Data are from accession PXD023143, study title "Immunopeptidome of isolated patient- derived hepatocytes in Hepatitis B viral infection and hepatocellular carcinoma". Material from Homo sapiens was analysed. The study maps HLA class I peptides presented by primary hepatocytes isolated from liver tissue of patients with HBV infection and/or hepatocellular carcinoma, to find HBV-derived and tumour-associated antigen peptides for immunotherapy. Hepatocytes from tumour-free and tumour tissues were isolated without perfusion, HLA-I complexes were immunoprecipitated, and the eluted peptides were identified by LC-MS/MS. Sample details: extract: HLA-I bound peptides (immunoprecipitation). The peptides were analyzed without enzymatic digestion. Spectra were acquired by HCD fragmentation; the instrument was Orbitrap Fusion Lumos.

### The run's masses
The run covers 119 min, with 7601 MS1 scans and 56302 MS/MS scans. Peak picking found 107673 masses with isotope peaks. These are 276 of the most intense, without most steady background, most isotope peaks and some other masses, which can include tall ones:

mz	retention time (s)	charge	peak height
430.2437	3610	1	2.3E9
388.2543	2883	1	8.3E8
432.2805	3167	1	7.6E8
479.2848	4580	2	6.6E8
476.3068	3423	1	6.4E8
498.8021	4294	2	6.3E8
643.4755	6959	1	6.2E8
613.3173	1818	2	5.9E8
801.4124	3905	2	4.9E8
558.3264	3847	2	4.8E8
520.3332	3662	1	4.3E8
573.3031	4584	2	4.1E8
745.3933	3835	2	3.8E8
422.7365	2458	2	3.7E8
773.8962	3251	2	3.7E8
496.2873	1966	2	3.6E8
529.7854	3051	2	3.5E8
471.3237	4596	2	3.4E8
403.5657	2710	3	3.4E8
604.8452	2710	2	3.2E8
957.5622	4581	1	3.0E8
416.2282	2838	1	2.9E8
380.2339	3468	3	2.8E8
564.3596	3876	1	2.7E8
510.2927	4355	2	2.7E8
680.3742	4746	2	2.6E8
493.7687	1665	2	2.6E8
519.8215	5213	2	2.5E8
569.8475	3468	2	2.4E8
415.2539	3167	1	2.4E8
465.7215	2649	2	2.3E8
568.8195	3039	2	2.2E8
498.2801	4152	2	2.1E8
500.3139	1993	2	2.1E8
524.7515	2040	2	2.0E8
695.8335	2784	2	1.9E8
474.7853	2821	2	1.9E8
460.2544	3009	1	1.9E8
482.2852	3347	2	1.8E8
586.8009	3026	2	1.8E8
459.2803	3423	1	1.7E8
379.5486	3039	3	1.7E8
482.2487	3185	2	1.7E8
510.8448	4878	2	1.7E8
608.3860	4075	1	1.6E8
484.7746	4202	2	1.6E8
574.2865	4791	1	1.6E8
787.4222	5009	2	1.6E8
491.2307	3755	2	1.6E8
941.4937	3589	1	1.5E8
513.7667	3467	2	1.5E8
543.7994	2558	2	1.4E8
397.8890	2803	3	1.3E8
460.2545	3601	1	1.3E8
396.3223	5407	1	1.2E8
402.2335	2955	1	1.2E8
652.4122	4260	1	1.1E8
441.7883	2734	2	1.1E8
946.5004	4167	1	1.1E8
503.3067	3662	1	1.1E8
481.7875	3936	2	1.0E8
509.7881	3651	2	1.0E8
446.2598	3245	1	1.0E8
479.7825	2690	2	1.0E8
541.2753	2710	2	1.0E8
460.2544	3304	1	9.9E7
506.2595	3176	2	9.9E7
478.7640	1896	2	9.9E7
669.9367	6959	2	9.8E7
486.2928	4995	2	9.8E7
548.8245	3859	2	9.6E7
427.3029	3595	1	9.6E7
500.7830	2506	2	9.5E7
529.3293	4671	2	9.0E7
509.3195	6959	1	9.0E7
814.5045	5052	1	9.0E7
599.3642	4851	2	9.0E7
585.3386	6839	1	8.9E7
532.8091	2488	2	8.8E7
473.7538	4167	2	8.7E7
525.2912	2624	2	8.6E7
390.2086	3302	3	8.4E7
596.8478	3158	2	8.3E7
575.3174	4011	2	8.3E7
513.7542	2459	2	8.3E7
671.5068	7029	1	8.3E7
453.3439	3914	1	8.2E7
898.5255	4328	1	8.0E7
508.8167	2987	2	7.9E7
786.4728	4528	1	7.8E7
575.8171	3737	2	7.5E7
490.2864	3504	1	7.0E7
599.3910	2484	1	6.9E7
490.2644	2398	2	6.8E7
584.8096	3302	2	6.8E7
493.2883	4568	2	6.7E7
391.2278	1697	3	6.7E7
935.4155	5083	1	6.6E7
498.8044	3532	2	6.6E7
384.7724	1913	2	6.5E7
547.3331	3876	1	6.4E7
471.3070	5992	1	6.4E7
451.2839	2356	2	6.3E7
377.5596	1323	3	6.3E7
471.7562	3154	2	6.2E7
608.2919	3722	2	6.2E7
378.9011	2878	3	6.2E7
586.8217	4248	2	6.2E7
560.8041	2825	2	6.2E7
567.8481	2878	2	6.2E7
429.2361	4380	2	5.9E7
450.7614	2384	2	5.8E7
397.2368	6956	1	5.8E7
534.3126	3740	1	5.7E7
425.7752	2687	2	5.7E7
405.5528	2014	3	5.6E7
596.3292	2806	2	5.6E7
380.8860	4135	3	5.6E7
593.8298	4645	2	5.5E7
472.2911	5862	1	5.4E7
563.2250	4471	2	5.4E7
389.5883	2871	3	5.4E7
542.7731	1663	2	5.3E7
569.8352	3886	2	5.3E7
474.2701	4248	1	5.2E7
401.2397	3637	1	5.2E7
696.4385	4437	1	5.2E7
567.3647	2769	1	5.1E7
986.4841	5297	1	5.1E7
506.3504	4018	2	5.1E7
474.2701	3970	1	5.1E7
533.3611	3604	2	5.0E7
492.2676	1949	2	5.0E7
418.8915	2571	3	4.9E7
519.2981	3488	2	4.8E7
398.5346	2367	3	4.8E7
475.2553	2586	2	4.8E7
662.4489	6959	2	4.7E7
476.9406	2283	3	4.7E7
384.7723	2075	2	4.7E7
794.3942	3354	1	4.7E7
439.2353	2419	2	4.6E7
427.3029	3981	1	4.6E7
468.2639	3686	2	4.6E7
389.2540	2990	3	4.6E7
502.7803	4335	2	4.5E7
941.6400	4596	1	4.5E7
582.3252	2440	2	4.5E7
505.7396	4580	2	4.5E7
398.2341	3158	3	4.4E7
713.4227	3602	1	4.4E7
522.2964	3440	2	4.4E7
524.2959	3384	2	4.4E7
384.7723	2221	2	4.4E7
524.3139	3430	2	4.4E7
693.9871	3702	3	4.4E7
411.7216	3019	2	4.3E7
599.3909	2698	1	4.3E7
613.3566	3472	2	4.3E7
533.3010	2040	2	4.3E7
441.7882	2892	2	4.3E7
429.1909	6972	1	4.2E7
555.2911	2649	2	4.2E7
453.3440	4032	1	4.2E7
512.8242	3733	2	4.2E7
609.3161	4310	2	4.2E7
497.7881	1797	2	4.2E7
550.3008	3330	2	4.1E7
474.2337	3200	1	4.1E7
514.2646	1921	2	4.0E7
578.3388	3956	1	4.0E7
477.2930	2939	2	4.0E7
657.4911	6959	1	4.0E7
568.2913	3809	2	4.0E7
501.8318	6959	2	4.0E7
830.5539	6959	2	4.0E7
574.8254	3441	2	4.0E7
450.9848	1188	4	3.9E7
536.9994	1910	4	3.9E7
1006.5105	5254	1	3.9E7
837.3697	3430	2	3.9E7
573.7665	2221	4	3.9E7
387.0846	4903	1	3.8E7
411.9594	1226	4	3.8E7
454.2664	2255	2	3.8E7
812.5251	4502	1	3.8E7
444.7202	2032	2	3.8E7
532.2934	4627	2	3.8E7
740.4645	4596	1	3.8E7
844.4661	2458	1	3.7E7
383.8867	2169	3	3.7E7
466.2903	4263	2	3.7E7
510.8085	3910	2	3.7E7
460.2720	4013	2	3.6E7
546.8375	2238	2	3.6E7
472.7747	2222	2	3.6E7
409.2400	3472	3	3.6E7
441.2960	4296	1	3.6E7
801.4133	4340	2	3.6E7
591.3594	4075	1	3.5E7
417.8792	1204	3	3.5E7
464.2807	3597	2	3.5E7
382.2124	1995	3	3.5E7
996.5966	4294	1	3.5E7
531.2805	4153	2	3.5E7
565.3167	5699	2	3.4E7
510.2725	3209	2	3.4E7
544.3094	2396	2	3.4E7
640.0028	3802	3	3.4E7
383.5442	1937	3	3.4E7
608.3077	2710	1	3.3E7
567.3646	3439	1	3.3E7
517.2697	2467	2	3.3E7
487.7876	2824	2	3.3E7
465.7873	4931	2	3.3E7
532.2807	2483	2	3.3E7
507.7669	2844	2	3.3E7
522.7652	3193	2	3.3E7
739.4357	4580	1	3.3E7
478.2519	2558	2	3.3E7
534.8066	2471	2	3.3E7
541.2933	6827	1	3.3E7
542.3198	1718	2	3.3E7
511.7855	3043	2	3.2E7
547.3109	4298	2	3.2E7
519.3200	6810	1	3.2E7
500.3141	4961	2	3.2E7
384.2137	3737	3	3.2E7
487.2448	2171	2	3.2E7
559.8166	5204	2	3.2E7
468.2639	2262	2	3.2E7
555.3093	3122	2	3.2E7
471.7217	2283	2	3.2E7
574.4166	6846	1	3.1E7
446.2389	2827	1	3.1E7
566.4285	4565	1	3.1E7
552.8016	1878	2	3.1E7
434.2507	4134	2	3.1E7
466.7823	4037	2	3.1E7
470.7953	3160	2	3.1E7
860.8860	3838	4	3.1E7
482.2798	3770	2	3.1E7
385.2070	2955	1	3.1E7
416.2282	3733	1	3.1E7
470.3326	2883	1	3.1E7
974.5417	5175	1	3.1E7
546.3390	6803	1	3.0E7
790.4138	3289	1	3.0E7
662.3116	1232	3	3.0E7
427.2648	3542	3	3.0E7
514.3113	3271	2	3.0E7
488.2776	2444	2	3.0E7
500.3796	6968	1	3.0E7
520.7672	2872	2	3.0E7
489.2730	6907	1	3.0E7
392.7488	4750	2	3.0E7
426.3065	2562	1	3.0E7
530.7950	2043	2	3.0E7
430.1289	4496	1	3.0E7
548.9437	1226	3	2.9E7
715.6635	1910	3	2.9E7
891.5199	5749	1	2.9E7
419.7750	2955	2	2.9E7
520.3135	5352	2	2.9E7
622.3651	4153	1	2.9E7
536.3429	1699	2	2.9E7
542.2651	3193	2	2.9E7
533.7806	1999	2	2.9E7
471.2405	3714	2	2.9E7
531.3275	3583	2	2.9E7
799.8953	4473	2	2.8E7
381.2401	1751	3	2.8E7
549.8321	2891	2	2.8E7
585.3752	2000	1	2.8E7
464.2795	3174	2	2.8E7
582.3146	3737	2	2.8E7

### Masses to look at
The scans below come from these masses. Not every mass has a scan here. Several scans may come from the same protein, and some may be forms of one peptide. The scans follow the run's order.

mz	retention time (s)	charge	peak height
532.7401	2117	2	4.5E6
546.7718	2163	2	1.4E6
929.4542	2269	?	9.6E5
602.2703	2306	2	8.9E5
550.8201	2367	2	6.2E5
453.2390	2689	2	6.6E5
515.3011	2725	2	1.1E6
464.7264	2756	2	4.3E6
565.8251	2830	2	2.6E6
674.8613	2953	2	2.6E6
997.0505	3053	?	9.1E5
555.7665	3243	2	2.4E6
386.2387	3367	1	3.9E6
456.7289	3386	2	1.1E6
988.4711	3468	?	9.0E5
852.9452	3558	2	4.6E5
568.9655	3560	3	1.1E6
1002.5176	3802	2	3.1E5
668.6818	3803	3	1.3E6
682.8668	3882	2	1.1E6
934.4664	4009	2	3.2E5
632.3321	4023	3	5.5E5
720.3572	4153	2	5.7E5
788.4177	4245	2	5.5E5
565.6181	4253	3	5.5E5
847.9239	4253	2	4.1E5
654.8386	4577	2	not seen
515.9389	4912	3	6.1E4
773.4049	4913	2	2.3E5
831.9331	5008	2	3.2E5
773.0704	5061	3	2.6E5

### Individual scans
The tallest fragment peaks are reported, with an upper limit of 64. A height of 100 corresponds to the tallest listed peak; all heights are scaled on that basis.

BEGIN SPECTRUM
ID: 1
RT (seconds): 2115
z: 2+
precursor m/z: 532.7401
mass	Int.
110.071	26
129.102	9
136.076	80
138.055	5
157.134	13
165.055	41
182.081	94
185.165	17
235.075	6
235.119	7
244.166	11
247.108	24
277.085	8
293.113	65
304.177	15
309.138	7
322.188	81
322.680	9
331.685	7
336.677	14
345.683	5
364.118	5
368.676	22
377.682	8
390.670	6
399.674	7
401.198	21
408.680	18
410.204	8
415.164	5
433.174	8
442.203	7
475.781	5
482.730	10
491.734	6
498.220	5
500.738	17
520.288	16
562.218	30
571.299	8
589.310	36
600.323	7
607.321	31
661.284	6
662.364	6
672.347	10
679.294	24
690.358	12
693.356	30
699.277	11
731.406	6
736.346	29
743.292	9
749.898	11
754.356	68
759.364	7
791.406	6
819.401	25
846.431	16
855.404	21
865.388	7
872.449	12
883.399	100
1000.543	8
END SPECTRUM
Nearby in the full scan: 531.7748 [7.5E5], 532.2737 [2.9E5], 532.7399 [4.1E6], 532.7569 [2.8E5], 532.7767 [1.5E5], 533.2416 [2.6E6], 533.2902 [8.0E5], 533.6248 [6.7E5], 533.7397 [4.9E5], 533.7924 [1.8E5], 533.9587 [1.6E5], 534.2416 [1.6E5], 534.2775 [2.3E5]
Potential peptides:
- ALHPTSM[Oxidation]EY | 99%
From: Carbamoyl-phosphate synthase [ammonia], mitochondrial (CPS1, P31327)
Fragment annotation: 110.071 H immonium, 136.076 Y immonium, 157.134 a2+, 182.081 y1+, 235.075 int SM[Oxidation], 235.119 int HP, 277.085 int M[Oxidation]E, 293.113 y2-H2O+, 304.177 b3-H2O+, 322.188 b3+, 364.118 int SM[Oxidation]E, 368.676 b7-H2O++, 377.682 b7++, 433.174 int PTSM[Oxidation], 442.203 b8++, 500.738 precursor-CH4SO++, 520.288 b5+, 562.218 int PTSM[Oxidation]E, 589.310 b6-H2O+, 607.321 b6+, 679.294 y6-CH4SO+, 690.358 b7-CH4SO+, 736.346 b7-H2O+, 743.292 y6+, 754.356 b7+, 819.401 b8-CH4SO+, 855.404 a8+, 865.388 b8-H2O+, 883.399 b8+

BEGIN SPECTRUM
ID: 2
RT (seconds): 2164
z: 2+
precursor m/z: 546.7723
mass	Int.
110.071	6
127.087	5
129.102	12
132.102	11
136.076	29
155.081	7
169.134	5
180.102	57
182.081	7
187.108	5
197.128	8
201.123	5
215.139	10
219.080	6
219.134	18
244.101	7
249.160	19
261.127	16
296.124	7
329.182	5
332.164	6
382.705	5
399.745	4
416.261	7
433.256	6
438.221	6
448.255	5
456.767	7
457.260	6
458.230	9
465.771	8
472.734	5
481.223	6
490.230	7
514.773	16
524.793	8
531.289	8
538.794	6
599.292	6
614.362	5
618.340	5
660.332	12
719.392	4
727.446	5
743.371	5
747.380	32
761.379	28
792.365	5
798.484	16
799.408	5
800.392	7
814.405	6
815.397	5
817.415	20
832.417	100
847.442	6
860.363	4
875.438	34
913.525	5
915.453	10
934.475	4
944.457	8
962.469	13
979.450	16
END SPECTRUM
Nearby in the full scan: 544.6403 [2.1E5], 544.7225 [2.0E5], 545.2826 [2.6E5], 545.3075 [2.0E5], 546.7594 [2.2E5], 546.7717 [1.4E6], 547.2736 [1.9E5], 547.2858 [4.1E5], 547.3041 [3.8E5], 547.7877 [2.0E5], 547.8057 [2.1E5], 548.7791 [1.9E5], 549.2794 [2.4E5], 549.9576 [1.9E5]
Potential peptides:
- IM[Oxidation]ATEDRQL | 99%
From: Carbamoyl-phosphate synthase [ammonia], mitochondrial (CPS1, P31327)
Fragment annotation: 132.102 y1+, 197.128 b2-CH4SO+, 261.127 b2+, 332.164 b3+, 416.261 y3+, 458.230 y8-CH4SO++, 481.223 b8++, 490.230 y8++, 514.773 precursor-CH4SO++, 531.289 y4+, 660.332 y5+, 743.371 y6-H2O+, 761.379 y6+, 814.405 y7-H2O+, 815.397 y7-NH3+, 832.417 y7+, 915.453 y8-CH4SO+, 979.450 y8+

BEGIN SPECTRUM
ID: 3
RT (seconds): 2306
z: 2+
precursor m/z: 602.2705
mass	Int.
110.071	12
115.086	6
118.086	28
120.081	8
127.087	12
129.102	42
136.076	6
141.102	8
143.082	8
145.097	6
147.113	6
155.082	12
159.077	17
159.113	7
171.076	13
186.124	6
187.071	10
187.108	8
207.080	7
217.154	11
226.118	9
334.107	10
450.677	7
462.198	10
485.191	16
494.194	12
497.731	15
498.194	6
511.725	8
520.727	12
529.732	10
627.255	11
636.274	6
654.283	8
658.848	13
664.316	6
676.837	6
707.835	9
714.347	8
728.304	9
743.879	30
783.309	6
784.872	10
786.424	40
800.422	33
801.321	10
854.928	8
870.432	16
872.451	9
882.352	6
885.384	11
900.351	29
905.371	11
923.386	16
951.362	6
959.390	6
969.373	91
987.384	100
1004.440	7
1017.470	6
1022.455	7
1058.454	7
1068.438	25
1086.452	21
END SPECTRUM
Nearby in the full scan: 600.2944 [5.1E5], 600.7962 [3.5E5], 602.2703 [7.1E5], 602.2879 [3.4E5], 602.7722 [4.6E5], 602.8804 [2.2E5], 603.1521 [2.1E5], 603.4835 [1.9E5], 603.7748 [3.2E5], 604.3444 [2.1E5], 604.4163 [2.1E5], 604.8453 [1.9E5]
Potential peptides:
- DAM[Oxidation]GVHTGDSVV | 99%
From: Carbamoyl-phosphate synthase [ammonia], mitochondrial (CPS1, P31327)
Fragment annotation: 110.071 H immonium, 118.086 y1+, 159.077 a2+, 159.113 int SV-CO, 187.071 b2+, 187.108 int SV, 217.154 y2+, 334.107 b3+, 450.677 b9++, 485.191 b10-H2O++, 494.194 b10++, 627.255 b6+, 714.347 y7+, 728.304 b7+, 870.432 y9+, 900.351 b9+, 923.386 b10-CH4SO+, 959.390 a10+, 969.373 b10-H2O+, 987.384 b10+, 1017.470 y10+, 1022.455 b11-CH4SO+, 1058.454 a11+, 1068.438 b11-H2O+, 1086.452 b11+

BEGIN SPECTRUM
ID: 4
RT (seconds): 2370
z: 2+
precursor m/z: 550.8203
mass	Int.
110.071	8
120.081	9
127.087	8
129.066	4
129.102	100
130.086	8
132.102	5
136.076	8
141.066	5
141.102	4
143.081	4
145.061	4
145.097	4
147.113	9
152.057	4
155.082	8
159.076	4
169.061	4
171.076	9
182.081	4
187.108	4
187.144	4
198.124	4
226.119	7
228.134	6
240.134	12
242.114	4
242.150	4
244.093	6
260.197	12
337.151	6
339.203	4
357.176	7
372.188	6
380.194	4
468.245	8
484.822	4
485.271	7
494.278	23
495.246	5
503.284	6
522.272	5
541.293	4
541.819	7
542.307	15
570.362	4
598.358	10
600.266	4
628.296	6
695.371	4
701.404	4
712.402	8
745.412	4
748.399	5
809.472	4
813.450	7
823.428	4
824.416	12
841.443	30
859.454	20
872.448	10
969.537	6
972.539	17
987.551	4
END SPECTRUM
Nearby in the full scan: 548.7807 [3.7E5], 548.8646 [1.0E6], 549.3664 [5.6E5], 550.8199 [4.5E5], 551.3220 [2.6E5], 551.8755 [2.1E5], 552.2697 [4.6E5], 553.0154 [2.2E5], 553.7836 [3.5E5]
Potential peptides:
- KLNEINEKI | 99%
From: Carbamoyl-phosphate synthase [ammonia], mitochondrial (CPS1, P31327)
Fragment annotation: 132.102 y1+, 260.197 y2+, 339.203 b3-NH3+, 357.176 int LNE, 372.188 int NEK, 468.245 b4-NH3+, 485.271 b4+, 503.284 y4+, 541.819 precursor-H2O++, 542.307 precursor-NH3++, 570.362 a5+, 598.358 b5+, 695.371 b6-NH3+, 712.402 b6+, 745.412 y6+, 813.450 a7+, 823.428 b7-H2O+, 824.416 b7-NH3+, 841.443 b7+, 859.454 y7+, 969.537 b8+, 972.539 y8+

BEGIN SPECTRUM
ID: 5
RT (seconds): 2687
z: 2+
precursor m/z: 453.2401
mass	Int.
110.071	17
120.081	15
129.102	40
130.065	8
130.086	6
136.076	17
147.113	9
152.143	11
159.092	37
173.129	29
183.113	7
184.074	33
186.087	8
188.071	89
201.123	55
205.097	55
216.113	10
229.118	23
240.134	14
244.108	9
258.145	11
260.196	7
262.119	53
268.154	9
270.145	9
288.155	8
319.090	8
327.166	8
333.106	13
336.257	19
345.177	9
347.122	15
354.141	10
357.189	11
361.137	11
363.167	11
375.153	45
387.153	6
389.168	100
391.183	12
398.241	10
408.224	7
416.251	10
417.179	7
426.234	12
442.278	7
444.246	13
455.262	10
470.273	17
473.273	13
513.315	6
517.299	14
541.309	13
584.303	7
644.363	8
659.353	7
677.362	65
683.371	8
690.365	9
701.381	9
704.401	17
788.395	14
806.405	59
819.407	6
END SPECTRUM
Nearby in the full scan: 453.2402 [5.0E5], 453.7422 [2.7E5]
Potential peptides:
- VEKSVTGW | 99%
From: Carbamoyl-phosphate synthase [ammonia], mitochondrial (CPS1, P31327)
Fragment annotation: 159.092 W immonium, 201.123 a2+, 205.097 y1+, 229.118 b2+, 240.134 int VTG-H2O, 244.108 y2-H2O+, 258.145 int VTG, 262.119 y2+, 270.145 int SVT-H2O, 288.155 int SVT, 327.166 int EKS-H2O, 345.177 int EKS, 363.167 y3+, 416.251 a4+, 426.234 b4-H2O+, 444.246 b4+, 644.363 b6+, 659.353 y6-H2O+, 677.362 y6+, 683.371 b7-H2O+, 701.381 b7+, 788.395 y7-H2O+, 806.405 y7+

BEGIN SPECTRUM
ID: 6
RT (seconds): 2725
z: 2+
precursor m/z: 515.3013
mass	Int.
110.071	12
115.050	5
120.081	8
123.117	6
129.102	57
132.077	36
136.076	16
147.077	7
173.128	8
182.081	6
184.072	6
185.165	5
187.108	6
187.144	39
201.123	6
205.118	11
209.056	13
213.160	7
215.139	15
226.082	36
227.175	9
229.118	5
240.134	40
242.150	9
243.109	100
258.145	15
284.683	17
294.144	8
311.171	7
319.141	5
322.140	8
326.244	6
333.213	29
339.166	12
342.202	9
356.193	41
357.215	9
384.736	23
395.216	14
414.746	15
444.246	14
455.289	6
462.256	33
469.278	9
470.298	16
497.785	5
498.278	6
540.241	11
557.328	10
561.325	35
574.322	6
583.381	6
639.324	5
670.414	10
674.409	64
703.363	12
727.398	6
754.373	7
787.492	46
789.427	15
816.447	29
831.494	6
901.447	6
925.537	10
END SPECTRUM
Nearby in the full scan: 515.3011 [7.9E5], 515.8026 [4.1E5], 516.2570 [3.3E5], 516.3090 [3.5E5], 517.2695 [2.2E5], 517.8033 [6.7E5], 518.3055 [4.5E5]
Potential peptides:
- NQILVEKSV | 99%
From: Carbamoyl-phosphate synthase [ammonia], mitochondrial (CPS1, P31327)
Fragment annotation: 185.165 int LV-CO, 187.108 y2-H2O+, 201.123 int VE-CO, 205.118 y2+, 213.160 int LV, 226.082 b2-NH3+, 227.175 int IL, 229.118 int VE, 240.134 int EK-H2O, 242.150 int QI, 243.109 b2+, 258.145 int EK, 326.244 int ILV, 333.213 y3+, 339.166 b3-NH3+, 342.202 int LVE, 356.193 b3+, 357.215 int VEK, 444.246 y4-H2O+, 455.289 int ILVE, 462.256 y4+, 469.278 b4+, 470.298 int LVEK, 561.325 y5+, 674.409 y6+, 787.492 y7+

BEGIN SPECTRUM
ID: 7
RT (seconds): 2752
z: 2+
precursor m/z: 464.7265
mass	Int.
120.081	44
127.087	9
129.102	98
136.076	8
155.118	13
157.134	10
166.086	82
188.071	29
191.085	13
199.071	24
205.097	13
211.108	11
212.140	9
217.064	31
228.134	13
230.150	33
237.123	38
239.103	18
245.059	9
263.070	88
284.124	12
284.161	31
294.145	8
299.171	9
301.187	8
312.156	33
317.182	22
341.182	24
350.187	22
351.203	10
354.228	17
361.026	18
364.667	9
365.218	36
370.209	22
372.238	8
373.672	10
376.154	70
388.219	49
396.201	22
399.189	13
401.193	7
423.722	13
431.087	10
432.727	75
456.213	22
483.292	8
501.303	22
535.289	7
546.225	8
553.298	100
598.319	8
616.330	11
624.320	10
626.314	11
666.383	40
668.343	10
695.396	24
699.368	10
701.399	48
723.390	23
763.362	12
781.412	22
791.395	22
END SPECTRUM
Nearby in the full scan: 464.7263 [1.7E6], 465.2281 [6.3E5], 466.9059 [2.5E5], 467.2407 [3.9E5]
Potential peptides:
- M[Oxidation]DLSTKAF | 99%
From: Carbamoyl-phosphate synthase [ammonia], mitochondrial (CPS1, P31327)
Fragment annotation: 120.081 F immonium, 166.086 y1+, 199.071 b2-CH4SO+, 237.123 y2+, 245.059 b2-H2O+, 263.070 b2+, 299.171 int STK-H2O, 301.187 int TKA, 312.156 b3-CH4SO+, 317.182 int STK, 365.218 y3+, 373.672 b7-NH3++, 376.154 b3+, 388.219 int STKA, 399.189 b4-CH4SO+, 432.727 precursor-CH4SO++, 456.213 precursor-NH3++, 535.289 y5-H2O+, 546.225 b5-H2O+, 553.298 y5+, 666.383 y6+, 699.368 b7-CH4SO+, 763.362 b7+, 781.412 y7+

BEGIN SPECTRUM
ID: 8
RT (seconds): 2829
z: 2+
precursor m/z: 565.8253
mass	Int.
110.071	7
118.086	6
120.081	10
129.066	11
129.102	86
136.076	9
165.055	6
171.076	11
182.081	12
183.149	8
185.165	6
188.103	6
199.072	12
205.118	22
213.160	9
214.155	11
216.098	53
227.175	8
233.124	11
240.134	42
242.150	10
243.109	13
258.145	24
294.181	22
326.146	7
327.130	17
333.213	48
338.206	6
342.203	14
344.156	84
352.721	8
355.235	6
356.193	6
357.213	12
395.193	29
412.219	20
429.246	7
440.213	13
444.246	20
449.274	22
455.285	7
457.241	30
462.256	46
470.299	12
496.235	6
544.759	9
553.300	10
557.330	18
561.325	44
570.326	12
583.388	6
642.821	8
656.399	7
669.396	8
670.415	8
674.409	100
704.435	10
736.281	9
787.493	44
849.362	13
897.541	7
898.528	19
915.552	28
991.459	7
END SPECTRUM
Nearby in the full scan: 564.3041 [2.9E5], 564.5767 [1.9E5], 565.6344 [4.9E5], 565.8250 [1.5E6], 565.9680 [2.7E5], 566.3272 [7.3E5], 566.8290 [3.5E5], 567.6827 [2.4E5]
Relative to scan 6, this peptide measures about 101.05 Da heavier. Recurring here: scan 6's y2+, y3+, y4+, y5+, y6+ and y7+. Shifted by that mass: scan 6's b2+ to 344.156 (b3+ here), b3+ to 457.241 (b4+ here), b4+ to 570.326 (b5+ here).
Potential peptides:
- TNQILVEKSV | 99%
From: Carbamoyl-phosphate synthase [ammonia], mitochondrial (CPS1, P31327)
Fragment annotation: 118.086 y1+, 185.165 int LV-CO, 188.103 a2+, 199.072 b2-NH3+, 205.118 y2+, 213.160 int LV, 214.155 int QI-CO, 216.098 b2+, 227.175 int IL, 240.134 int EK-H2O, 242.150 int QI, 243.109 int NQ, 258.145 int EK, 326.146 b3-H2O+, 327.130 b3-NH3+, 333.213 y3+, 342.203 int LVE, 344.156 b3+, 355.235 int QIL, 356.193 int NQI, 357.213 int VEK, 429.246 a4+, 440.213 b4-NH3+, 444.246 y4-H2O+, 449.274 y8-H2O++, 455.285 int ILVE, 457.241 b4+, 462.256 y4+, 470.299 int LVEK, 553.300 b5-NH3+, 561.325 y5+, 570.326 b5+, 656.399 y6-H2O+, 669.396 b6+, 674.409 y6+, 787.493 y7+, 897.541 y8-H2O+, 898.528 y8-NH3+, 915.552 y8+

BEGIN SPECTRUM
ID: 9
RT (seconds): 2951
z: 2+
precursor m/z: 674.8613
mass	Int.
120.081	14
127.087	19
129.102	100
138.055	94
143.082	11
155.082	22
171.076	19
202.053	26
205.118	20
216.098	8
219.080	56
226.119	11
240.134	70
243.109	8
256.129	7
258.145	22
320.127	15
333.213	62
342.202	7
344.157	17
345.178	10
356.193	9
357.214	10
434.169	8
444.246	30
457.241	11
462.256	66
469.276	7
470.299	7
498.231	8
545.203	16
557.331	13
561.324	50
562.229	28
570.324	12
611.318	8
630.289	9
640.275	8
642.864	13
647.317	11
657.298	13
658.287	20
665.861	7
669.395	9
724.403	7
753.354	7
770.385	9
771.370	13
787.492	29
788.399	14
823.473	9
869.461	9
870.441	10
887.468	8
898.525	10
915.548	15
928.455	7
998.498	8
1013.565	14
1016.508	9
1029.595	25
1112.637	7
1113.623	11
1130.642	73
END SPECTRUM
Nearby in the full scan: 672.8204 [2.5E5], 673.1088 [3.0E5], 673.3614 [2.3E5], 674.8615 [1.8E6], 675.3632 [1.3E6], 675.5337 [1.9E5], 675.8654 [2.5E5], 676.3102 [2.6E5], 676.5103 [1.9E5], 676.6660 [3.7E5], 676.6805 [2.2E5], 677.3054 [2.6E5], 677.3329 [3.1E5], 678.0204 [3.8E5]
Compared with scan 8, the neutral mass is about 218.07 Da heavier. Shared peaks include scan 8's y2+, y3+, y4+, y5+, y7+ and y8+. Shifted by that mass: that scan's b2+ to 434.169 (b4+ here), b3+ to 562.229 (b5+ here), b5+ to 788.399 (b7+ here), b6+ to 887.468 (b8+ here).
Potential peptides:
- AM[Oxidation]TNQILVEKSV | 99%
From: Carbamoyl-phosphate synthase [ammonia], mitochondrial (CPS1, P31327)
Fragment annotation: 155.082 b2-CH4SO+, 205.118 y2+, 216.098 int TN, 219.080 b2+, 240.134 int EK-H2O, 243.109 int NQ, 256.129 b3-CH4SO+, 258.145 int EK, 320.127 b3+, 333.213 y3+, 342.202 int LVE, 344.157 int TNQ, 345.178 int EKS, 356.193 int NQI, 357.214 int VEK, 434.169 b4+, 444.246 y4-H2O+, 457.241 int TNQI, 462.256 y4+, 469.276 int NQIL, 470.299 int LVEK, 498.231 b5-CH4SO+, 545.203 b5-NH3+, 561.324 y5+, 562.229 b5+, 611.318 b6-CH4SO+, 642.864 precursor-CH4SO++, 657.298 b6-H2O+, 658.287 b6-NH3+, 665.861 precursor-H2O++, 724.403 b7-CH4SO+, 770.385 b7-H2O+, 771.370 b7-NH3+, 787.492 y7+, 788.399 b7+, 869.461 b8-H2O+, 870.441 b8-NH3+, 887.468 b8+, 898.525 y8-NH3+, 915.548 y8+, 998.498 b9-H2O+, 1016.508 b9+, 1029.595 y9+, 1112.637 y10-H2O+, 1113.623 y10-NH3+, 1130.642 y10+

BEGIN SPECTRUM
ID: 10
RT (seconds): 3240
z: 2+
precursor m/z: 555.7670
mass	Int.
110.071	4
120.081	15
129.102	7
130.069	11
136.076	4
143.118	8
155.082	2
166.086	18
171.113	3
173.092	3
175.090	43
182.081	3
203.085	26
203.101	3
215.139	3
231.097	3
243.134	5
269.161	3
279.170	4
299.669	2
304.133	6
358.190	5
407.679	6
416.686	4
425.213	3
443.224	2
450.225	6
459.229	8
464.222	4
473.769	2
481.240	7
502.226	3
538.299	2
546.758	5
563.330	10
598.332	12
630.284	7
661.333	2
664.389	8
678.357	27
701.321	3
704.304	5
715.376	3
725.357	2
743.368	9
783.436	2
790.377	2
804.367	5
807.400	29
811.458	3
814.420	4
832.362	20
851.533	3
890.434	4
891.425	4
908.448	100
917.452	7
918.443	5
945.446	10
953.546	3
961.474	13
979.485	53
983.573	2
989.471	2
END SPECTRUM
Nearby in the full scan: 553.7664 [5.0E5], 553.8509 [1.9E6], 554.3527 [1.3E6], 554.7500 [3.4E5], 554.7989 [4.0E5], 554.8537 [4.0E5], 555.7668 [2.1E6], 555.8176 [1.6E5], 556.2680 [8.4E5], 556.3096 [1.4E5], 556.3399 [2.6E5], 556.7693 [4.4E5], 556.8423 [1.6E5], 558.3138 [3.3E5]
Potential peptides:
- MATEDRQLF | 99%
From: Carbamoyl-phosphate synthase [ammonia], mitochondrial (CPS1, P31327)
Fragment annotation: 120.081 F immonium, 155.082 int AT-H2O, 166.086 y1+, 173.092 int AT, 175.090 a2+, 203.085 b2+, 203.101 int TE-CO, 231.097 int TE, 279.170 y2+, 304.133 b3+, 407.679 b7-H2O++, 416.686 b7++, 464.222 b8-H2O++, 481.240 y8-H2O++, 502.226 int TEDR, 546.758 precursor-H2O++, 563.330 y4+, 661.333 y5-NH3+, 678.357 y5+, 704.304 b6+, 790.377 y6-NH3+, 804.367 a7+, 807.400 y6+, 832.362 b7+, 890.434 y7-H2O+, 891.425 y7-NH3+, 908.448 y7+, 917.452 a8+, 945.446 b8+, 961.474 y8-H2O+, 979.485 y8+

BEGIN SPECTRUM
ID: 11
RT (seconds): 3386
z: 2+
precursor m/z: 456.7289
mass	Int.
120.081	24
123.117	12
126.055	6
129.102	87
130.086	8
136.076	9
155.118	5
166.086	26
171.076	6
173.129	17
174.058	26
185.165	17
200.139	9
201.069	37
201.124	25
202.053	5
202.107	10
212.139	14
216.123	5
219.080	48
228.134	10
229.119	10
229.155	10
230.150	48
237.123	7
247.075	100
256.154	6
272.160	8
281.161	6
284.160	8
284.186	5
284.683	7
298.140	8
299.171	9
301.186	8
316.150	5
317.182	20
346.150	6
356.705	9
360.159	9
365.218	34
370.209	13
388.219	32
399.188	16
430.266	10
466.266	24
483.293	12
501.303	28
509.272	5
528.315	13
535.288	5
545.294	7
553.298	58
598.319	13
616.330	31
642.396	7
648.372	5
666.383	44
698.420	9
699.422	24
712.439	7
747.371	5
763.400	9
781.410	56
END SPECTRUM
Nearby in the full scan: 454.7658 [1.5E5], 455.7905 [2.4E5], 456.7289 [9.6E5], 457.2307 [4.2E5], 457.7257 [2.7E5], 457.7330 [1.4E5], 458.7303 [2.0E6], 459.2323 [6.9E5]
Relative to scan 7, this peptide measures about 16.00 Da lighter. Shared peaks include scan 7's y1+, y2+, y3+, y5+, y6+ and y7+. Moved by the same mass: that scan's b2+ to 247.075, b3+ to 360.159, b7+ to 747.371.
Potential peptides:
- MDLSTKAF | 99%
From: Carbamoyl-phosphate synthase [ammonia], mitochondrial (CPS1, P31327)
Fragment annotation: 120.081 F immonium, 166.086 y1+, 219.080 a2+, 237.123 y2+, 247.075 b2+, 298.140 int DLS-H2O, 299.171 int STK-H2O, 301.186 int TKA, 316.150 int DLS, 317.182 int STK, 360.159 b3+, 365.218 y3+, 388.219 int STKA, 430.266 int LSTK, 466.266 y4+, 535.288 y5-H2O+, 553.298 y5+, 648.372 y6-H2O+, 666.383 y6+, 747.371 b7+, 763.400 y7-H2O+, 781.410 y7+

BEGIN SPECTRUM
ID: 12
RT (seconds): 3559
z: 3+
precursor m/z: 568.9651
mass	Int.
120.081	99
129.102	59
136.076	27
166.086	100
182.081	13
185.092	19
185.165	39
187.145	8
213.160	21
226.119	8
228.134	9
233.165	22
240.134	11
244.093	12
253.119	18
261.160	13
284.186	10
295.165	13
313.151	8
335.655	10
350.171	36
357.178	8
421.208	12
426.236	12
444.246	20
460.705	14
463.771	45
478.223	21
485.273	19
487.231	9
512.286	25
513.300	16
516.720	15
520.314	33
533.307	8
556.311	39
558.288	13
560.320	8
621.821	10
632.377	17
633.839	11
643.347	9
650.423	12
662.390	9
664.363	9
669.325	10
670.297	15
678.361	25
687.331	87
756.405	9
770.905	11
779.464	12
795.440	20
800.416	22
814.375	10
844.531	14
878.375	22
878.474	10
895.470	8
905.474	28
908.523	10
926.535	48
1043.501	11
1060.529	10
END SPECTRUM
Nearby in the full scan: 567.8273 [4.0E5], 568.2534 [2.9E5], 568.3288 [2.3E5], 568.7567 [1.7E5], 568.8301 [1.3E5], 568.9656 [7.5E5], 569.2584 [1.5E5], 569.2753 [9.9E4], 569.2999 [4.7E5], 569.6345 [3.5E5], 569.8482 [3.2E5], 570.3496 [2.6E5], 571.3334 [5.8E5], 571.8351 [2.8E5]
Potential peptides:
- SDKLNEINEKIAPSF | 99%
From: Carbamoyl-phosphate synthase [ammonia], mitochondrial (CPS1, P31327)
Fragment annotation: 120.081 F immonium, 166.086 y1+, 185.092 int PS, 228.134 int LN, 244.093 int NE, 253.119 y2+, 313.151 b3-H2O+, 335.655 b6-NH3++, 350.171 y3+, 357.178 int LNE, 421.208 y4+, 426.236 b4-H2O+, 444.246 b4+, 485.273 int KLNE, 558.288 b5+, 633.839 b11-H2O++, 662.390 y6+, 669.325 b6-H2O+, 678.361 b12++, 687.331 b6+, 800.416 b7+, 905.474 y8+, 1043.501 b9+

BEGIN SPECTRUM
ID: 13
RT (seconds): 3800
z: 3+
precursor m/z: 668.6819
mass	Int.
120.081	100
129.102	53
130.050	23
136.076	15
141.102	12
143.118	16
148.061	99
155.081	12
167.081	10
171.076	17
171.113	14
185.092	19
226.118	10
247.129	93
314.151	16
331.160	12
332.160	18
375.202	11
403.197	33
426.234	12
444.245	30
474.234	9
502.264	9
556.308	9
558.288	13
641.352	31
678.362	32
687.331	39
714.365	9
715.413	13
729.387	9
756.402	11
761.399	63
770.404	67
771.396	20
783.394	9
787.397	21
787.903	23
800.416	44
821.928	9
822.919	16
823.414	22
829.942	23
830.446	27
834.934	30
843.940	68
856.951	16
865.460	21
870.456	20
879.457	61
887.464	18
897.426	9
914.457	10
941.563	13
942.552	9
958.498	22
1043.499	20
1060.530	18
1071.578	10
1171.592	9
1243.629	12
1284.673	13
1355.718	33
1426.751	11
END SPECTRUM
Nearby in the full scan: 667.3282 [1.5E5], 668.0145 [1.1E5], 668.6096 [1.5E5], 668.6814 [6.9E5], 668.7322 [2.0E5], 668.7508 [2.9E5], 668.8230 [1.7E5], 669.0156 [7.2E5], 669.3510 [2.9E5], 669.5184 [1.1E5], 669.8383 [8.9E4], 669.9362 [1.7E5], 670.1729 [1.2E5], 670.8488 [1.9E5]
Compared with scan 12, this peptide measures about 299.15 Da heavier. Shared peaks include that scan's b4+, b5+, b6+, b7+, b9+ and b12++.
Potential peptides:
- SDKLNEINEKIAPSFAVE | 99%
From: Carbamoyl-phosphate synthase [ammonia], mitochondrial (CPS1, P31327)
Fragment annotation: 120.081 F immonium, 130.050 y1-H2O+, 143.118 int AV-CO, 148.061 y1+, 167.081 int PS-H2O, 171.113 int AV, 185.092 int PS, 247.129 y2+, 314.151 int PSF-H2O, 331.160 b3+, 332.160 int PSF, 403.197 int APSF, 426.234 b4-H2O+, 444.245 b4+, 502.264 int PSFAV, 558.288 b5+, 678.362 b12++, 687.331 b6+, 761.399 b14-H2O++, 770.404 b14++, 783.394 b7-NH3+, 800.416 b7+, 834.934 b15-H2O++, 843.940 b15++, 870.456 b16-H2O++, 879.457 b16++, 897.426 b8-NH3+, 914.457 b8+, 1043.499 b9+, 1171.592 b10+, 1284.673 b11+, 1355.718 b12+

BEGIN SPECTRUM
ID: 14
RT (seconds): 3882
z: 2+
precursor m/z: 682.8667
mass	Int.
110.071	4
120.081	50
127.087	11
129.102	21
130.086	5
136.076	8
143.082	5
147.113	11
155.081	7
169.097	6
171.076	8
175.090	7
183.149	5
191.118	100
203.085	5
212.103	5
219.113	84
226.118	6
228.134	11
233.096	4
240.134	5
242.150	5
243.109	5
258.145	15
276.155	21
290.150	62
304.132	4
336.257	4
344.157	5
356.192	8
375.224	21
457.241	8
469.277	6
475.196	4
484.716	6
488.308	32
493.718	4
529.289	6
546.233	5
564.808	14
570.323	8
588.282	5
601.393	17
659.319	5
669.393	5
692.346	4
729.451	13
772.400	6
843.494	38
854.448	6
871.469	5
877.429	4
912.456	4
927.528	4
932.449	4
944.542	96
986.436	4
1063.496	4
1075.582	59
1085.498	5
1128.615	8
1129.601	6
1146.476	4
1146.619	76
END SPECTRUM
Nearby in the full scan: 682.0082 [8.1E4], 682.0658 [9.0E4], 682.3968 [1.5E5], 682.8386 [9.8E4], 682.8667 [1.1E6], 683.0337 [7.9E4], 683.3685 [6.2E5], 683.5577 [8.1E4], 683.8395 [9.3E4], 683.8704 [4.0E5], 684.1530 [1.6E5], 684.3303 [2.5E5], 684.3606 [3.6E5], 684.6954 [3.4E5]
Potential peptides:
- AFAMTNQILVEK | 99%
From: Carbamoyl-phosphate synthase [ammonia], mitochondrial (CPS1, P31327)
Fragment annotation: 120.081 F immonium, 129.102 y1-H2O+, 130.086 y1-NH3+, 147.113 y1+, 175.090 int AM-CO, 191.118 a2+, 203.085 int AM, 219.113 b2+, 233.096 int MT, 242.150 int QI, 243.109 int NQ, 258.145 y2-H2O+, 276.155 y2+, 290.150 b3+, 304.132 int AMT, 344.157 int TNQ, 356.192 int NQI, 375.224 y3+, 457.241 int TNQI, 469.277 int NQIL, 475.196 int MTNQ, 488.308 y4+, 529.289 y9-H2O++, 564.808 y10-H2O++, 601.393 y5+, 729.451 y6+, 843.494 y7+, 877.429 b8+, 944.542 y8+, 1075.582 y9+, 1128.615 y10-H2O+, 1129.601 y10-NH3+, 1146.619 y10+

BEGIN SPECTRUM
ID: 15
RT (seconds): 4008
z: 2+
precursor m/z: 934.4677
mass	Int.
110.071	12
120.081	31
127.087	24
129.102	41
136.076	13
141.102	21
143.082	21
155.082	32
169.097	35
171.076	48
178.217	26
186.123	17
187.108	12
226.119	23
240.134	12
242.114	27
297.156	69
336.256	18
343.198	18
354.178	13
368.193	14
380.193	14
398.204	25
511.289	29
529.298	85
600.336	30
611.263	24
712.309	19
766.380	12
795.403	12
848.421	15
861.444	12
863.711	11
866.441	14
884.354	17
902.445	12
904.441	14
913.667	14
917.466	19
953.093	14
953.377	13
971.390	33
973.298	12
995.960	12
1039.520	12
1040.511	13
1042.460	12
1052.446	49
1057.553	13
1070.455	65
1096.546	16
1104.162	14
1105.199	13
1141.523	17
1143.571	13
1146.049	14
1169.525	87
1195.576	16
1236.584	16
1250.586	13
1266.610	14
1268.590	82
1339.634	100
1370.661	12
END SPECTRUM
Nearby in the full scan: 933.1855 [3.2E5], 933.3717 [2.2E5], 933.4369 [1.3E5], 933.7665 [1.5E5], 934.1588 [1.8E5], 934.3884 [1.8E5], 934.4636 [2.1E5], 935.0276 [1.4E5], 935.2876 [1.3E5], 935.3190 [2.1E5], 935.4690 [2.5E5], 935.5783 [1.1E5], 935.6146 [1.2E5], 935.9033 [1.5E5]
Potential peptides:
- DAMGVHTGDSVVVAPAQTL | 90%
From: Carbamoyl-phosphate synthase [ammonia], mitochondrial (CPS1, P31327)
Fragment annotation: 110.071 H immonium, 141.102 int AP-CO, 169.097 int AP, 187.108 int SV, 240.134 int APA, 297.156 int PAQ, 343.198 y3-H2O+, 368.193 int APAQ, 398.204 int PAQT, 511.289 y5-H2O+, 529.298 y5+, 600.336 y6+, 611.263 b6+, 712.309 b7+, 884.354 b9+, 953.377 b10-H2O+, 971.390 b10+, 1042.460 a11+, 1052.446 b11-H2O+, 1070.455 b11+, 1169.525 b12+, 1250.586 b13-H2O+, 1268.590 b13+, 1339.634 b14+

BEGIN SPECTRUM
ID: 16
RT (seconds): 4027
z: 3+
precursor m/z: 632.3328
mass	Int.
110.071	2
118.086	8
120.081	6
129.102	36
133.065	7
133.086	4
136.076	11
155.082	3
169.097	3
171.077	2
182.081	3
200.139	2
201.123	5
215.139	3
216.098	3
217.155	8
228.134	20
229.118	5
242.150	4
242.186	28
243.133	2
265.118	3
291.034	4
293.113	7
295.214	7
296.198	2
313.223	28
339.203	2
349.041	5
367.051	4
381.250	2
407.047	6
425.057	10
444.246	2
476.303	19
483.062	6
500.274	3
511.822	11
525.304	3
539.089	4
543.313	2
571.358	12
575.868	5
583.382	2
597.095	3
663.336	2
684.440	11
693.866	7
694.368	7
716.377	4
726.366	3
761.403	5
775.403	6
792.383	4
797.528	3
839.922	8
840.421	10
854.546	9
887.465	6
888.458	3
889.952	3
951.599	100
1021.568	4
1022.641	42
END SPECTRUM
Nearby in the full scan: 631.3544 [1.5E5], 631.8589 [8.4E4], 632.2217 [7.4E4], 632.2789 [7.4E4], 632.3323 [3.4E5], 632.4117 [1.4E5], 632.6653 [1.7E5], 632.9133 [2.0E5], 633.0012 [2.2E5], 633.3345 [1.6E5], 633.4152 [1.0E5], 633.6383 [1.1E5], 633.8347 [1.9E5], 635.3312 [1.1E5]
Potential peptides:
- VEKSVTGWKEIEYEVV | 90%
From: Carbamoyl-phosphate synthase [ammonia], mitochondrial (CPS1, P31327)
Fragment annotation: 118.086 y1+, 136.076 Y immonium, 201.123 a2+, 217.155 y2+, 229.118 b2+, 339.203 b3-H2O+, 444.246 b4+, 525.304 b5-H2O+, 543.313 b5+, 693.866 b12++, 694.368 b12++ iso1, 775.403 b13++, 839.922 b14++, 840.421 b14++ iso1, 887.465 b8+, 889.952 y15-NH3++

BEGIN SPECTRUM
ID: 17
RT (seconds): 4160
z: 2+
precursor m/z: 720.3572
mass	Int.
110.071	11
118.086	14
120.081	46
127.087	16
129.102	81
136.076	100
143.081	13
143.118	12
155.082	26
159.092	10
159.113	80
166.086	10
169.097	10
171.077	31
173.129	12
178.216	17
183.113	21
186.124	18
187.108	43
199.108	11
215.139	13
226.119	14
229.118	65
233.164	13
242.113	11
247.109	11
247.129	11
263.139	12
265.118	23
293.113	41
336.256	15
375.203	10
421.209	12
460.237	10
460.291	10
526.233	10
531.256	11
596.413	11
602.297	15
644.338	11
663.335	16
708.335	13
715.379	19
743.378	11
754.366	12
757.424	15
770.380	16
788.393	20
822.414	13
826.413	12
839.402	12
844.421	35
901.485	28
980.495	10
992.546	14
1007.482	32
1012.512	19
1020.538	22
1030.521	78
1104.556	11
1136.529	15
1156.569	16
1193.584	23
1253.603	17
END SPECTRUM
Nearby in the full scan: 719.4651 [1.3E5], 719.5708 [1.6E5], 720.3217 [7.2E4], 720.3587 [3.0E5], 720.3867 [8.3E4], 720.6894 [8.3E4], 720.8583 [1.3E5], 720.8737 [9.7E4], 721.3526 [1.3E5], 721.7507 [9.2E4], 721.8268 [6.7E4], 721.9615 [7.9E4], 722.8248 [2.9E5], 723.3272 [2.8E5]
Potential peptides:
- SVTGWKEIEYEV | 99%
From: Carbamoyl-phosphate synthase [ammonia], mitochondrial (CPS1, P31327)
Fragment annotation: 118.086 y1+, 136.076 Y immonium, 159.092 W immonium, 159.113 a2+, 169.097 b2-H2O+, 187.108 b2+, 229.118 y2-H2O+, 247.129 y2+, 531.256 b5+, 770.380 b7-H2O+, 788.393 b7+, 901.485 b8+, 1012.512 b9-H2O+, 1030.521 b9+, 1193.584 b10+, 1253.603 y10+

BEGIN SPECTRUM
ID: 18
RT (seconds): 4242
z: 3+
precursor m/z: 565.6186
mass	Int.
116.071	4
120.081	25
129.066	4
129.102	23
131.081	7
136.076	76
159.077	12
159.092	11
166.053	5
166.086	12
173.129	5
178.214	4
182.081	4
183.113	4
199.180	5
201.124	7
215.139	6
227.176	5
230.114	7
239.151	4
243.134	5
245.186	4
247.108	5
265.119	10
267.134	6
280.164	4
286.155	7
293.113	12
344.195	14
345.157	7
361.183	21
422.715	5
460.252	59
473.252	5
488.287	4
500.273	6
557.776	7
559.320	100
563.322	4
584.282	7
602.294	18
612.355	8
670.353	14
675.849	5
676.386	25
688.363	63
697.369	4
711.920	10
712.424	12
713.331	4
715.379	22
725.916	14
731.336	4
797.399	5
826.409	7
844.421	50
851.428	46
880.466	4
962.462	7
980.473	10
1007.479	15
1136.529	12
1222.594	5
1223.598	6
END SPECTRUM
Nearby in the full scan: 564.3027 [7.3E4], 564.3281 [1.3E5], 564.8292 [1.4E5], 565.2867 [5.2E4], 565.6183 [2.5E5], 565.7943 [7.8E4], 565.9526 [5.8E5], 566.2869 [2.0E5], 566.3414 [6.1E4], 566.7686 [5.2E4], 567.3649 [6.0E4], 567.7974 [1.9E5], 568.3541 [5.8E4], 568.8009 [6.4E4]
Potential peptides:
- TGWKEIEYEVVRDA | 99%
From: Carbamoyl-phosphate synthase [ammonia], mitochondrial (CPS1, P31327)
Fragment annotation: 131.081 a2+, 136.076 Y immonium, 159.077 b2+, 159.092 W immonium, 215.139 int EI-CO, 243.134 int EI, 265.119 int EY-CO, 280.164 y5++, 293.113 int EY, 345.157 b3+, 361.183 y3+, 422.715 b7++, 460.252 y4+, 473.252 b4+, 500.273 int KEIE, 559.320 y5+, 584.282 b5-H2O+, 602.294 b5+, 670.353 y6-H2O+, 675.849 y11++, 688.363 y6+, 697.369 b6-H2O+, 715.379 b6+, 797.399 y13++, 826.409 b7-H2O+, 844.421 b7+, 851.428 y7+, 962.462 y8-H2O+, 980.473 y8+, 1007.479 b8+, 1136.529 b9+, 1222.594 y10+, 1223.598 y10+ iso1

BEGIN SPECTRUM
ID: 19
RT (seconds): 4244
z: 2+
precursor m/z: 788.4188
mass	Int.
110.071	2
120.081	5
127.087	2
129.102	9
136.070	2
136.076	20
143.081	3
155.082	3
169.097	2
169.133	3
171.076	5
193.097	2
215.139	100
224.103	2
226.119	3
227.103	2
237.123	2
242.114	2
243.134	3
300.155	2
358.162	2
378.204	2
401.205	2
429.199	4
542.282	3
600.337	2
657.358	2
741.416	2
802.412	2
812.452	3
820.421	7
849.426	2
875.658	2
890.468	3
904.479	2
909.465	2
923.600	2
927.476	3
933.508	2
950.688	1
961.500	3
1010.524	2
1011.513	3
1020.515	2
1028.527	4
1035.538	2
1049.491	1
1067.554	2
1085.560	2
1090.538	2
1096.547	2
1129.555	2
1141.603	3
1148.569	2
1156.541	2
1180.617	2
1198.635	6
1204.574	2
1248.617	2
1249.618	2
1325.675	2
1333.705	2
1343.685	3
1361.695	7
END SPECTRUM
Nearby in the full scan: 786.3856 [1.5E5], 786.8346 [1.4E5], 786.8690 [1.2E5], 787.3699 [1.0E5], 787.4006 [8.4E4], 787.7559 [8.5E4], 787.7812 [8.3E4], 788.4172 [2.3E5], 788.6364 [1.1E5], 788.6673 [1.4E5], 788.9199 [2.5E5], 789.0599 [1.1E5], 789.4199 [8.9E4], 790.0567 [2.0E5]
Potential peptides:
- IEDALKAADTIGYPV | 99%
From: Carbamoyl-phosphate synthase [ammonia], mitochondrial (CPS1, P31327)
Fragment annotation: 136.076 Y immonium, 143.081 int AA, 215.139 y2+, 243.134 b2+, 300.155 int DAL, 358.162 b3+, 378.204 y3+, 401.205 a4+, 429.199 b4+, 542.282 b5+, 741.416 b7+, 812.452 b8+, 909.465 b9-H2O+, 927.476 b9+, 1010.524 b10-H2O+, 1028.527 b10+, 1141.603 b11+, 1180.617 b12-H2O+, 1198.635 b12+, 1333.705 y13+, 1343.685 b13-H2O+, 1361.695 b13+

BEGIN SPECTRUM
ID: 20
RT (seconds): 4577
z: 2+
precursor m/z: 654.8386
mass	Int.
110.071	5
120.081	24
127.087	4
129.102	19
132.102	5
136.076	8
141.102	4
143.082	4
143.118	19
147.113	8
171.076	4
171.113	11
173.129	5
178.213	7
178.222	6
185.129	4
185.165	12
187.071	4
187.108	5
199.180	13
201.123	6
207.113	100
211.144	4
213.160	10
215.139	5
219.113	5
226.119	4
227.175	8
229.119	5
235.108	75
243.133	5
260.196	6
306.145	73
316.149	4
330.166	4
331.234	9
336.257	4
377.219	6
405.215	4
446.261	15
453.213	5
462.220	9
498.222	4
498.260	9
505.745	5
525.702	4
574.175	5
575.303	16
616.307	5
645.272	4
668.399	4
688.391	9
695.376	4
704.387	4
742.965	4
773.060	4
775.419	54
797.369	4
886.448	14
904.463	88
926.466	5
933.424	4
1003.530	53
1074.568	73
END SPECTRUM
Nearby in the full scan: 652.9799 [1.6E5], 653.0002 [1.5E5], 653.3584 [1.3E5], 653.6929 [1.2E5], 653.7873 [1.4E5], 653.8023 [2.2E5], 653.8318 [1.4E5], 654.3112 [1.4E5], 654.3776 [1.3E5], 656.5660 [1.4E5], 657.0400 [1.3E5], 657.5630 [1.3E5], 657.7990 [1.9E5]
Potential peptides:
- SFAVESIEDALK | 99%
From: Carbamoyl-phosphate synthase [ammonia], mitochondrial (CPS1, P31327)
Fragment annotation: 120.081 F immonium, 129.102 y1-H2O+, 143.118 int AV-CO, 147.113 y1+, 171.113 int AV, 173.129 int SI-CO, 185.129 int AL, 187.071 int DA, 201.123 int SI, 207.113 a2+, 215.139 int IE-CO, 219.113 int FA, 229.119 int VE, 235.108 b2+, 243.133 int IE, 260.196 y2+, 306.145 b3+, 316.149 int VES, 330.166 int ESI, 331.234 y3+, 377.219 a4+, 405.215 b4+, 446.261 y4+, 575.303 y5+, 688.391 y6+, 775.419 y7+, 886.448 y8-H2O+, 904.463 y8+, 1003.530 y9+, 1074.568 y10+

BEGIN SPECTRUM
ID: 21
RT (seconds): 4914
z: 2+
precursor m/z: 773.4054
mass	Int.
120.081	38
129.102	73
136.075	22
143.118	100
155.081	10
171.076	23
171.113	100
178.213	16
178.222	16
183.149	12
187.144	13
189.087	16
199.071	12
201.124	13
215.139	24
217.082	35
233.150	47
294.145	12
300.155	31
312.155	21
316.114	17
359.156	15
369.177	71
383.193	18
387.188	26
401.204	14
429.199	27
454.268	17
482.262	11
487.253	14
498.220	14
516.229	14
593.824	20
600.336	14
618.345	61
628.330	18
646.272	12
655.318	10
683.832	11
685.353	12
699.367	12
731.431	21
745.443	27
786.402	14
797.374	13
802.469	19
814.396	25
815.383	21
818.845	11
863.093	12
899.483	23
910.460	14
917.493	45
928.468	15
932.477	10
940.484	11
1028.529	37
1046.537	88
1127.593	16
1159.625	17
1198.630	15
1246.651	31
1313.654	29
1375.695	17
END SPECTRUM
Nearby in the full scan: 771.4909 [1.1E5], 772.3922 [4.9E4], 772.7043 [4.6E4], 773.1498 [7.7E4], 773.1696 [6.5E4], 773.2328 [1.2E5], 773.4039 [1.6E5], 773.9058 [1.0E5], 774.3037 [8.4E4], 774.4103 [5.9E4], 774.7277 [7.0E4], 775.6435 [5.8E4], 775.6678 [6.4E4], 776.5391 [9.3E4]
Potential peptides:
- AVESIEDALKAADTI | 99%
From: Carbamoyl-phosphate synthase [ammonia], mitochondrial (CPS1, P31327)
Fragment annotation: 143.118 a2+, 171.113 b2+, 189.087 int ES-CO, 199.071 int ES-H2O, 201.124 int SI, 215.139 y2-H2O+, 217.082 int ES, 233.150 y2+, 300.155 b3+, 316.114 int EDA, 359.156 int AADT, 369.177 b4-H2O+, 387.188 b4+, 401.204 y4-H2O+, 429.199 int IEDA, 482.262 b5-H2O+, 600.336 y6-H2O+, 618.345 y6+, 731.431 y7+, 797.374 b8-H2O+, 802.469 y8+, 815.383 b8+, 899.483 y9-H2O+, 910.460 b9-H2O+, 917.493 y9+, 928.468 b9+, 1028.529 y10-H2O+, 1046.537 y10+, 1127.593 b11+, 1159.625 y11+, 1198.630 b12+, 1246.651 y12+, 1313.654 b13+, 1375.695 y13+

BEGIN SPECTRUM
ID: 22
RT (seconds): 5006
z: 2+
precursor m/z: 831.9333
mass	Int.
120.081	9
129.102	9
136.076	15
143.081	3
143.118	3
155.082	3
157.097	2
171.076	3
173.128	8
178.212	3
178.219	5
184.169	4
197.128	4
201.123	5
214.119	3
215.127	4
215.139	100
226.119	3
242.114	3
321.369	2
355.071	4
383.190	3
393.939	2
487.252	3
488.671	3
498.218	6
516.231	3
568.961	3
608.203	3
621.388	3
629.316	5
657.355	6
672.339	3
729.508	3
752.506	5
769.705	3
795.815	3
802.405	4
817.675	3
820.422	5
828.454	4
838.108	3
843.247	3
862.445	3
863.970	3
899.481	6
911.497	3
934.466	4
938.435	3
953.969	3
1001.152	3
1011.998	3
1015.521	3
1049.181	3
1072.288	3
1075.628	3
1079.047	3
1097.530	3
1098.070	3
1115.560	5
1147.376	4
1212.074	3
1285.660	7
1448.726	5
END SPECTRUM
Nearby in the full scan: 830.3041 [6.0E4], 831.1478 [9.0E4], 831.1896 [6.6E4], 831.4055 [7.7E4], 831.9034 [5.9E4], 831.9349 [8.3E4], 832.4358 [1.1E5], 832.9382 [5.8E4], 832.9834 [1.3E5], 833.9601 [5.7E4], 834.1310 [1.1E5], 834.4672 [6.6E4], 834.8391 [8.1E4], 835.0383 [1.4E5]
Relative to scan 19, this peptide measures about 87.03 Da heavier. Shared peaks include that scan's y2+. Shifted by that mass: scan 19's b4+ to 516.231 (b5+ here), b5+ to 629.316 (b6+ here), b7+ to 828.454 (b8+ here), b8+ to 899.481 (b9+ here), b10+ to 1115.560 (b11+ here).
Potential peptides:
- SIEDALKAADTIGYPV | 99%
From: Carbamoyl-phosphate synthase [ammonia], mitochondrial (CPS1, P31327)
Fragment annotation: 136.076 Y immonium, 143.081 int AA, 173.128 a2+, 197.128 y2-H2O+, 201.123 b2+, 215.139 y2+, 498.218 b5-H2O+, 516.231 b5+, 629.316 b6+, 828.454 b8+, 899.481 b9+, 1115.560 b11+, 1285.660 b13+, 1448.726 b14+

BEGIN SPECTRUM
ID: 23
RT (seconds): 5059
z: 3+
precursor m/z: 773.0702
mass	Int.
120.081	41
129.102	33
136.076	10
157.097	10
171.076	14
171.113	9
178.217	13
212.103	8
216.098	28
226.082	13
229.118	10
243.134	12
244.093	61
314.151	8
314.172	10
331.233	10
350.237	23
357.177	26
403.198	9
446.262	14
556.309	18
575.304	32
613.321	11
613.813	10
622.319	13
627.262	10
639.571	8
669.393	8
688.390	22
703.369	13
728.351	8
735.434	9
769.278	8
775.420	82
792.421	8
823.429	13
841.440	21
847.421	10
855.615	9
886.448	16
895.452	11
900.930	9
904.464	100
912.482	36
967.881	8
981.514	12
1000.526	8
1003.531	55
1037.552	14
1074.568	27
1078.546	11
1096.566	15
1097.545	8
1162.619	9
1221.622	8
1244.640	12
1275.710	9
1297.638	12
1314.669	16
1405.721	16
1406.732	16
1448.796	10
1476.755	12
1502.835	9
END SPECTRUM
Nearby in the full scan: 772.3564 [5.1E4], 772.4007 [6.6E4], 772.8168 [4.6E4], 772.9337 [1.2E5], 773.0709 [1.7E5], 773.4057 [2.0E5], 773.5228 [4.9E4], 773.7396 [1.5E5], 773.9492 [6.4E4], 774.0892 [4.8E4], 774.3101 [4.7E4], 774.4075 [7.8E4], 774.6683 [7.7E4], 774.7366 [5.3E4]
Against scan 20, this peptide measures about 1008.53 Da heavier. The peaks in common include that scan's y3+, y4+, y5+, y6+, y7+, y8+, y9+ and y10+. Moved by the same mass: scan 20's b3+ to 1314.669 (b12+ here).
Potential peptides:
- NEINEKIAPSFAVESIEDALK | 99%
From: Carbamoyl-phosphate synthase [ammonia], mitochondrial (CPS1, P31327)
Fragment annotation: 120.081 F immonium, 129.102 y1-H2O+, 171.113 int AV, 216.098 a2+, 226.082 b2-H2O+, 229.118 int VE, 243.134 int EI, 244.093 b2+, 331.233 y3+, 357.177 b3+, 403.198 int APSF, 446.262 y4+, 575.304 y5+, 613.321 b11-H2O++, 613.813 b11-NH3++, 622.319 b11++, 688.390 y6+, 703.369 y13++, 728.351 b6+, 775.420 y7+, 823.429 b7-H2O+, 841.440 b7+, 886.448 y8-H2O+, 895.452 b8-NH3+, 904.464 y8+, 912.482 b8+, 1003.531 y9+, 1037.552 y19++, 1074.568 y10+, 1078.546 b10-H2O+, 1096.566 b10+, 1297.638 b12-NH3+, 1314.669 b12+, 1405.721 y13+, 1406.732 y13+ iso1, 1476.755 y14+

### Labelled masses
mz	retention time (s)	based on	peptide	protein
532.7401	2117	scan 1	ALHPTSM[Oxidation]EY	CPS1
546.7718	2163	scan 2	IM[Oxidation]ATEDRQL	CPS1
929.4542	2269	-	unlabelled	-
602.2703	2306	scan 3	DAM[Oxidation]GVHTGDSVV	CPS1
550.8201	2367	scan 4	KLNEINEKI	CPS1
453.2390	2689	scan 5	VEKSVTGW	CPS1
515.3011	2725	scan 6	NQILVEKSV	CPS1
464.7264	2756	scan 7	M[Oxidation]DLSTKAF	CPS1
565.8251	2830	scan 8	TNQILVEKSV	CPS1
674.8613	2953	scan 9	AM[Oxidation]TNQILVEKSV	CPS1
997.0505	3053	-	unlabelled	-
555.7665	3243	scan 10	MATEDRQLF	CPS1
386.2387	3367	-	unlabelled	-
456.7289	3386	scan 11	MDLSTKAF	CPS1
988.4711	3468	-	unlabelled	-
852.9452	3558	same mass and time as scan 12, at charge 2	SDKLNEINEKIAPSF	CPS1
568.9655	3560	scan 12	SDKLNEINEKIAPSF	CPS1
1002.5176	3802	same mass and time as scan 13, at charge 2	SDKLNEINEKIAPSFAVE	CPS1
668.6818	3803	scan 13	SDKLNEINEKIAPSFAVE	CPS1
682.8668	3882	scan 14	AFAMTNQILVEK	CPS1
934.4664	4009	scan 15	DAMGVHTGDSVVVAPAQTL	CPS1
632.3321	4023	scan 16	VEKSVTGWKEIEYEVV	CPS1
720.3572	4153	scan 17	SVTGWKEIEYEV	CPS1
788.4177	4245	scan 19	IEDALKAADTIGYPV	CPS1
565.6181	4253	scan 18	TGWKEIEYEVVRDA	CPS1
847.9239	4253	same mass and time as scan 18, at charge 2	TGWKEIEYEVVRDA	CPS1
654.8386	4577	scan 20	SFAVESIEDALK	CPS1
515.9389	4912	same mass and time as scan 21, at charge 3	AVESIEDALKAADTI	CPS1
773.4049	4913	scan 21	AVESIEDALKAADTI	CPS1
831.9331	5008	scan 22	SIEDALKAADTIGYPV	CPS1
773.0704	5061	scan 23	NEINEKIAPSFAVESIEDALK	CPS1

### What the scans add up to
- Scans 1, 2, 3, 4, 5, 6, 7, 8, 9, 10, 11, 12, 13, 14, 15, 16, 17, 18, 19, 20, 21, 22 and 23: 22 peptides of Carbamoyl-phosphate synthase [ammonia], mitochondrial (CPS1, P31327). These scans cover residues 541-584, 607-640, 654-672 and 702-710 of its 1500 residues.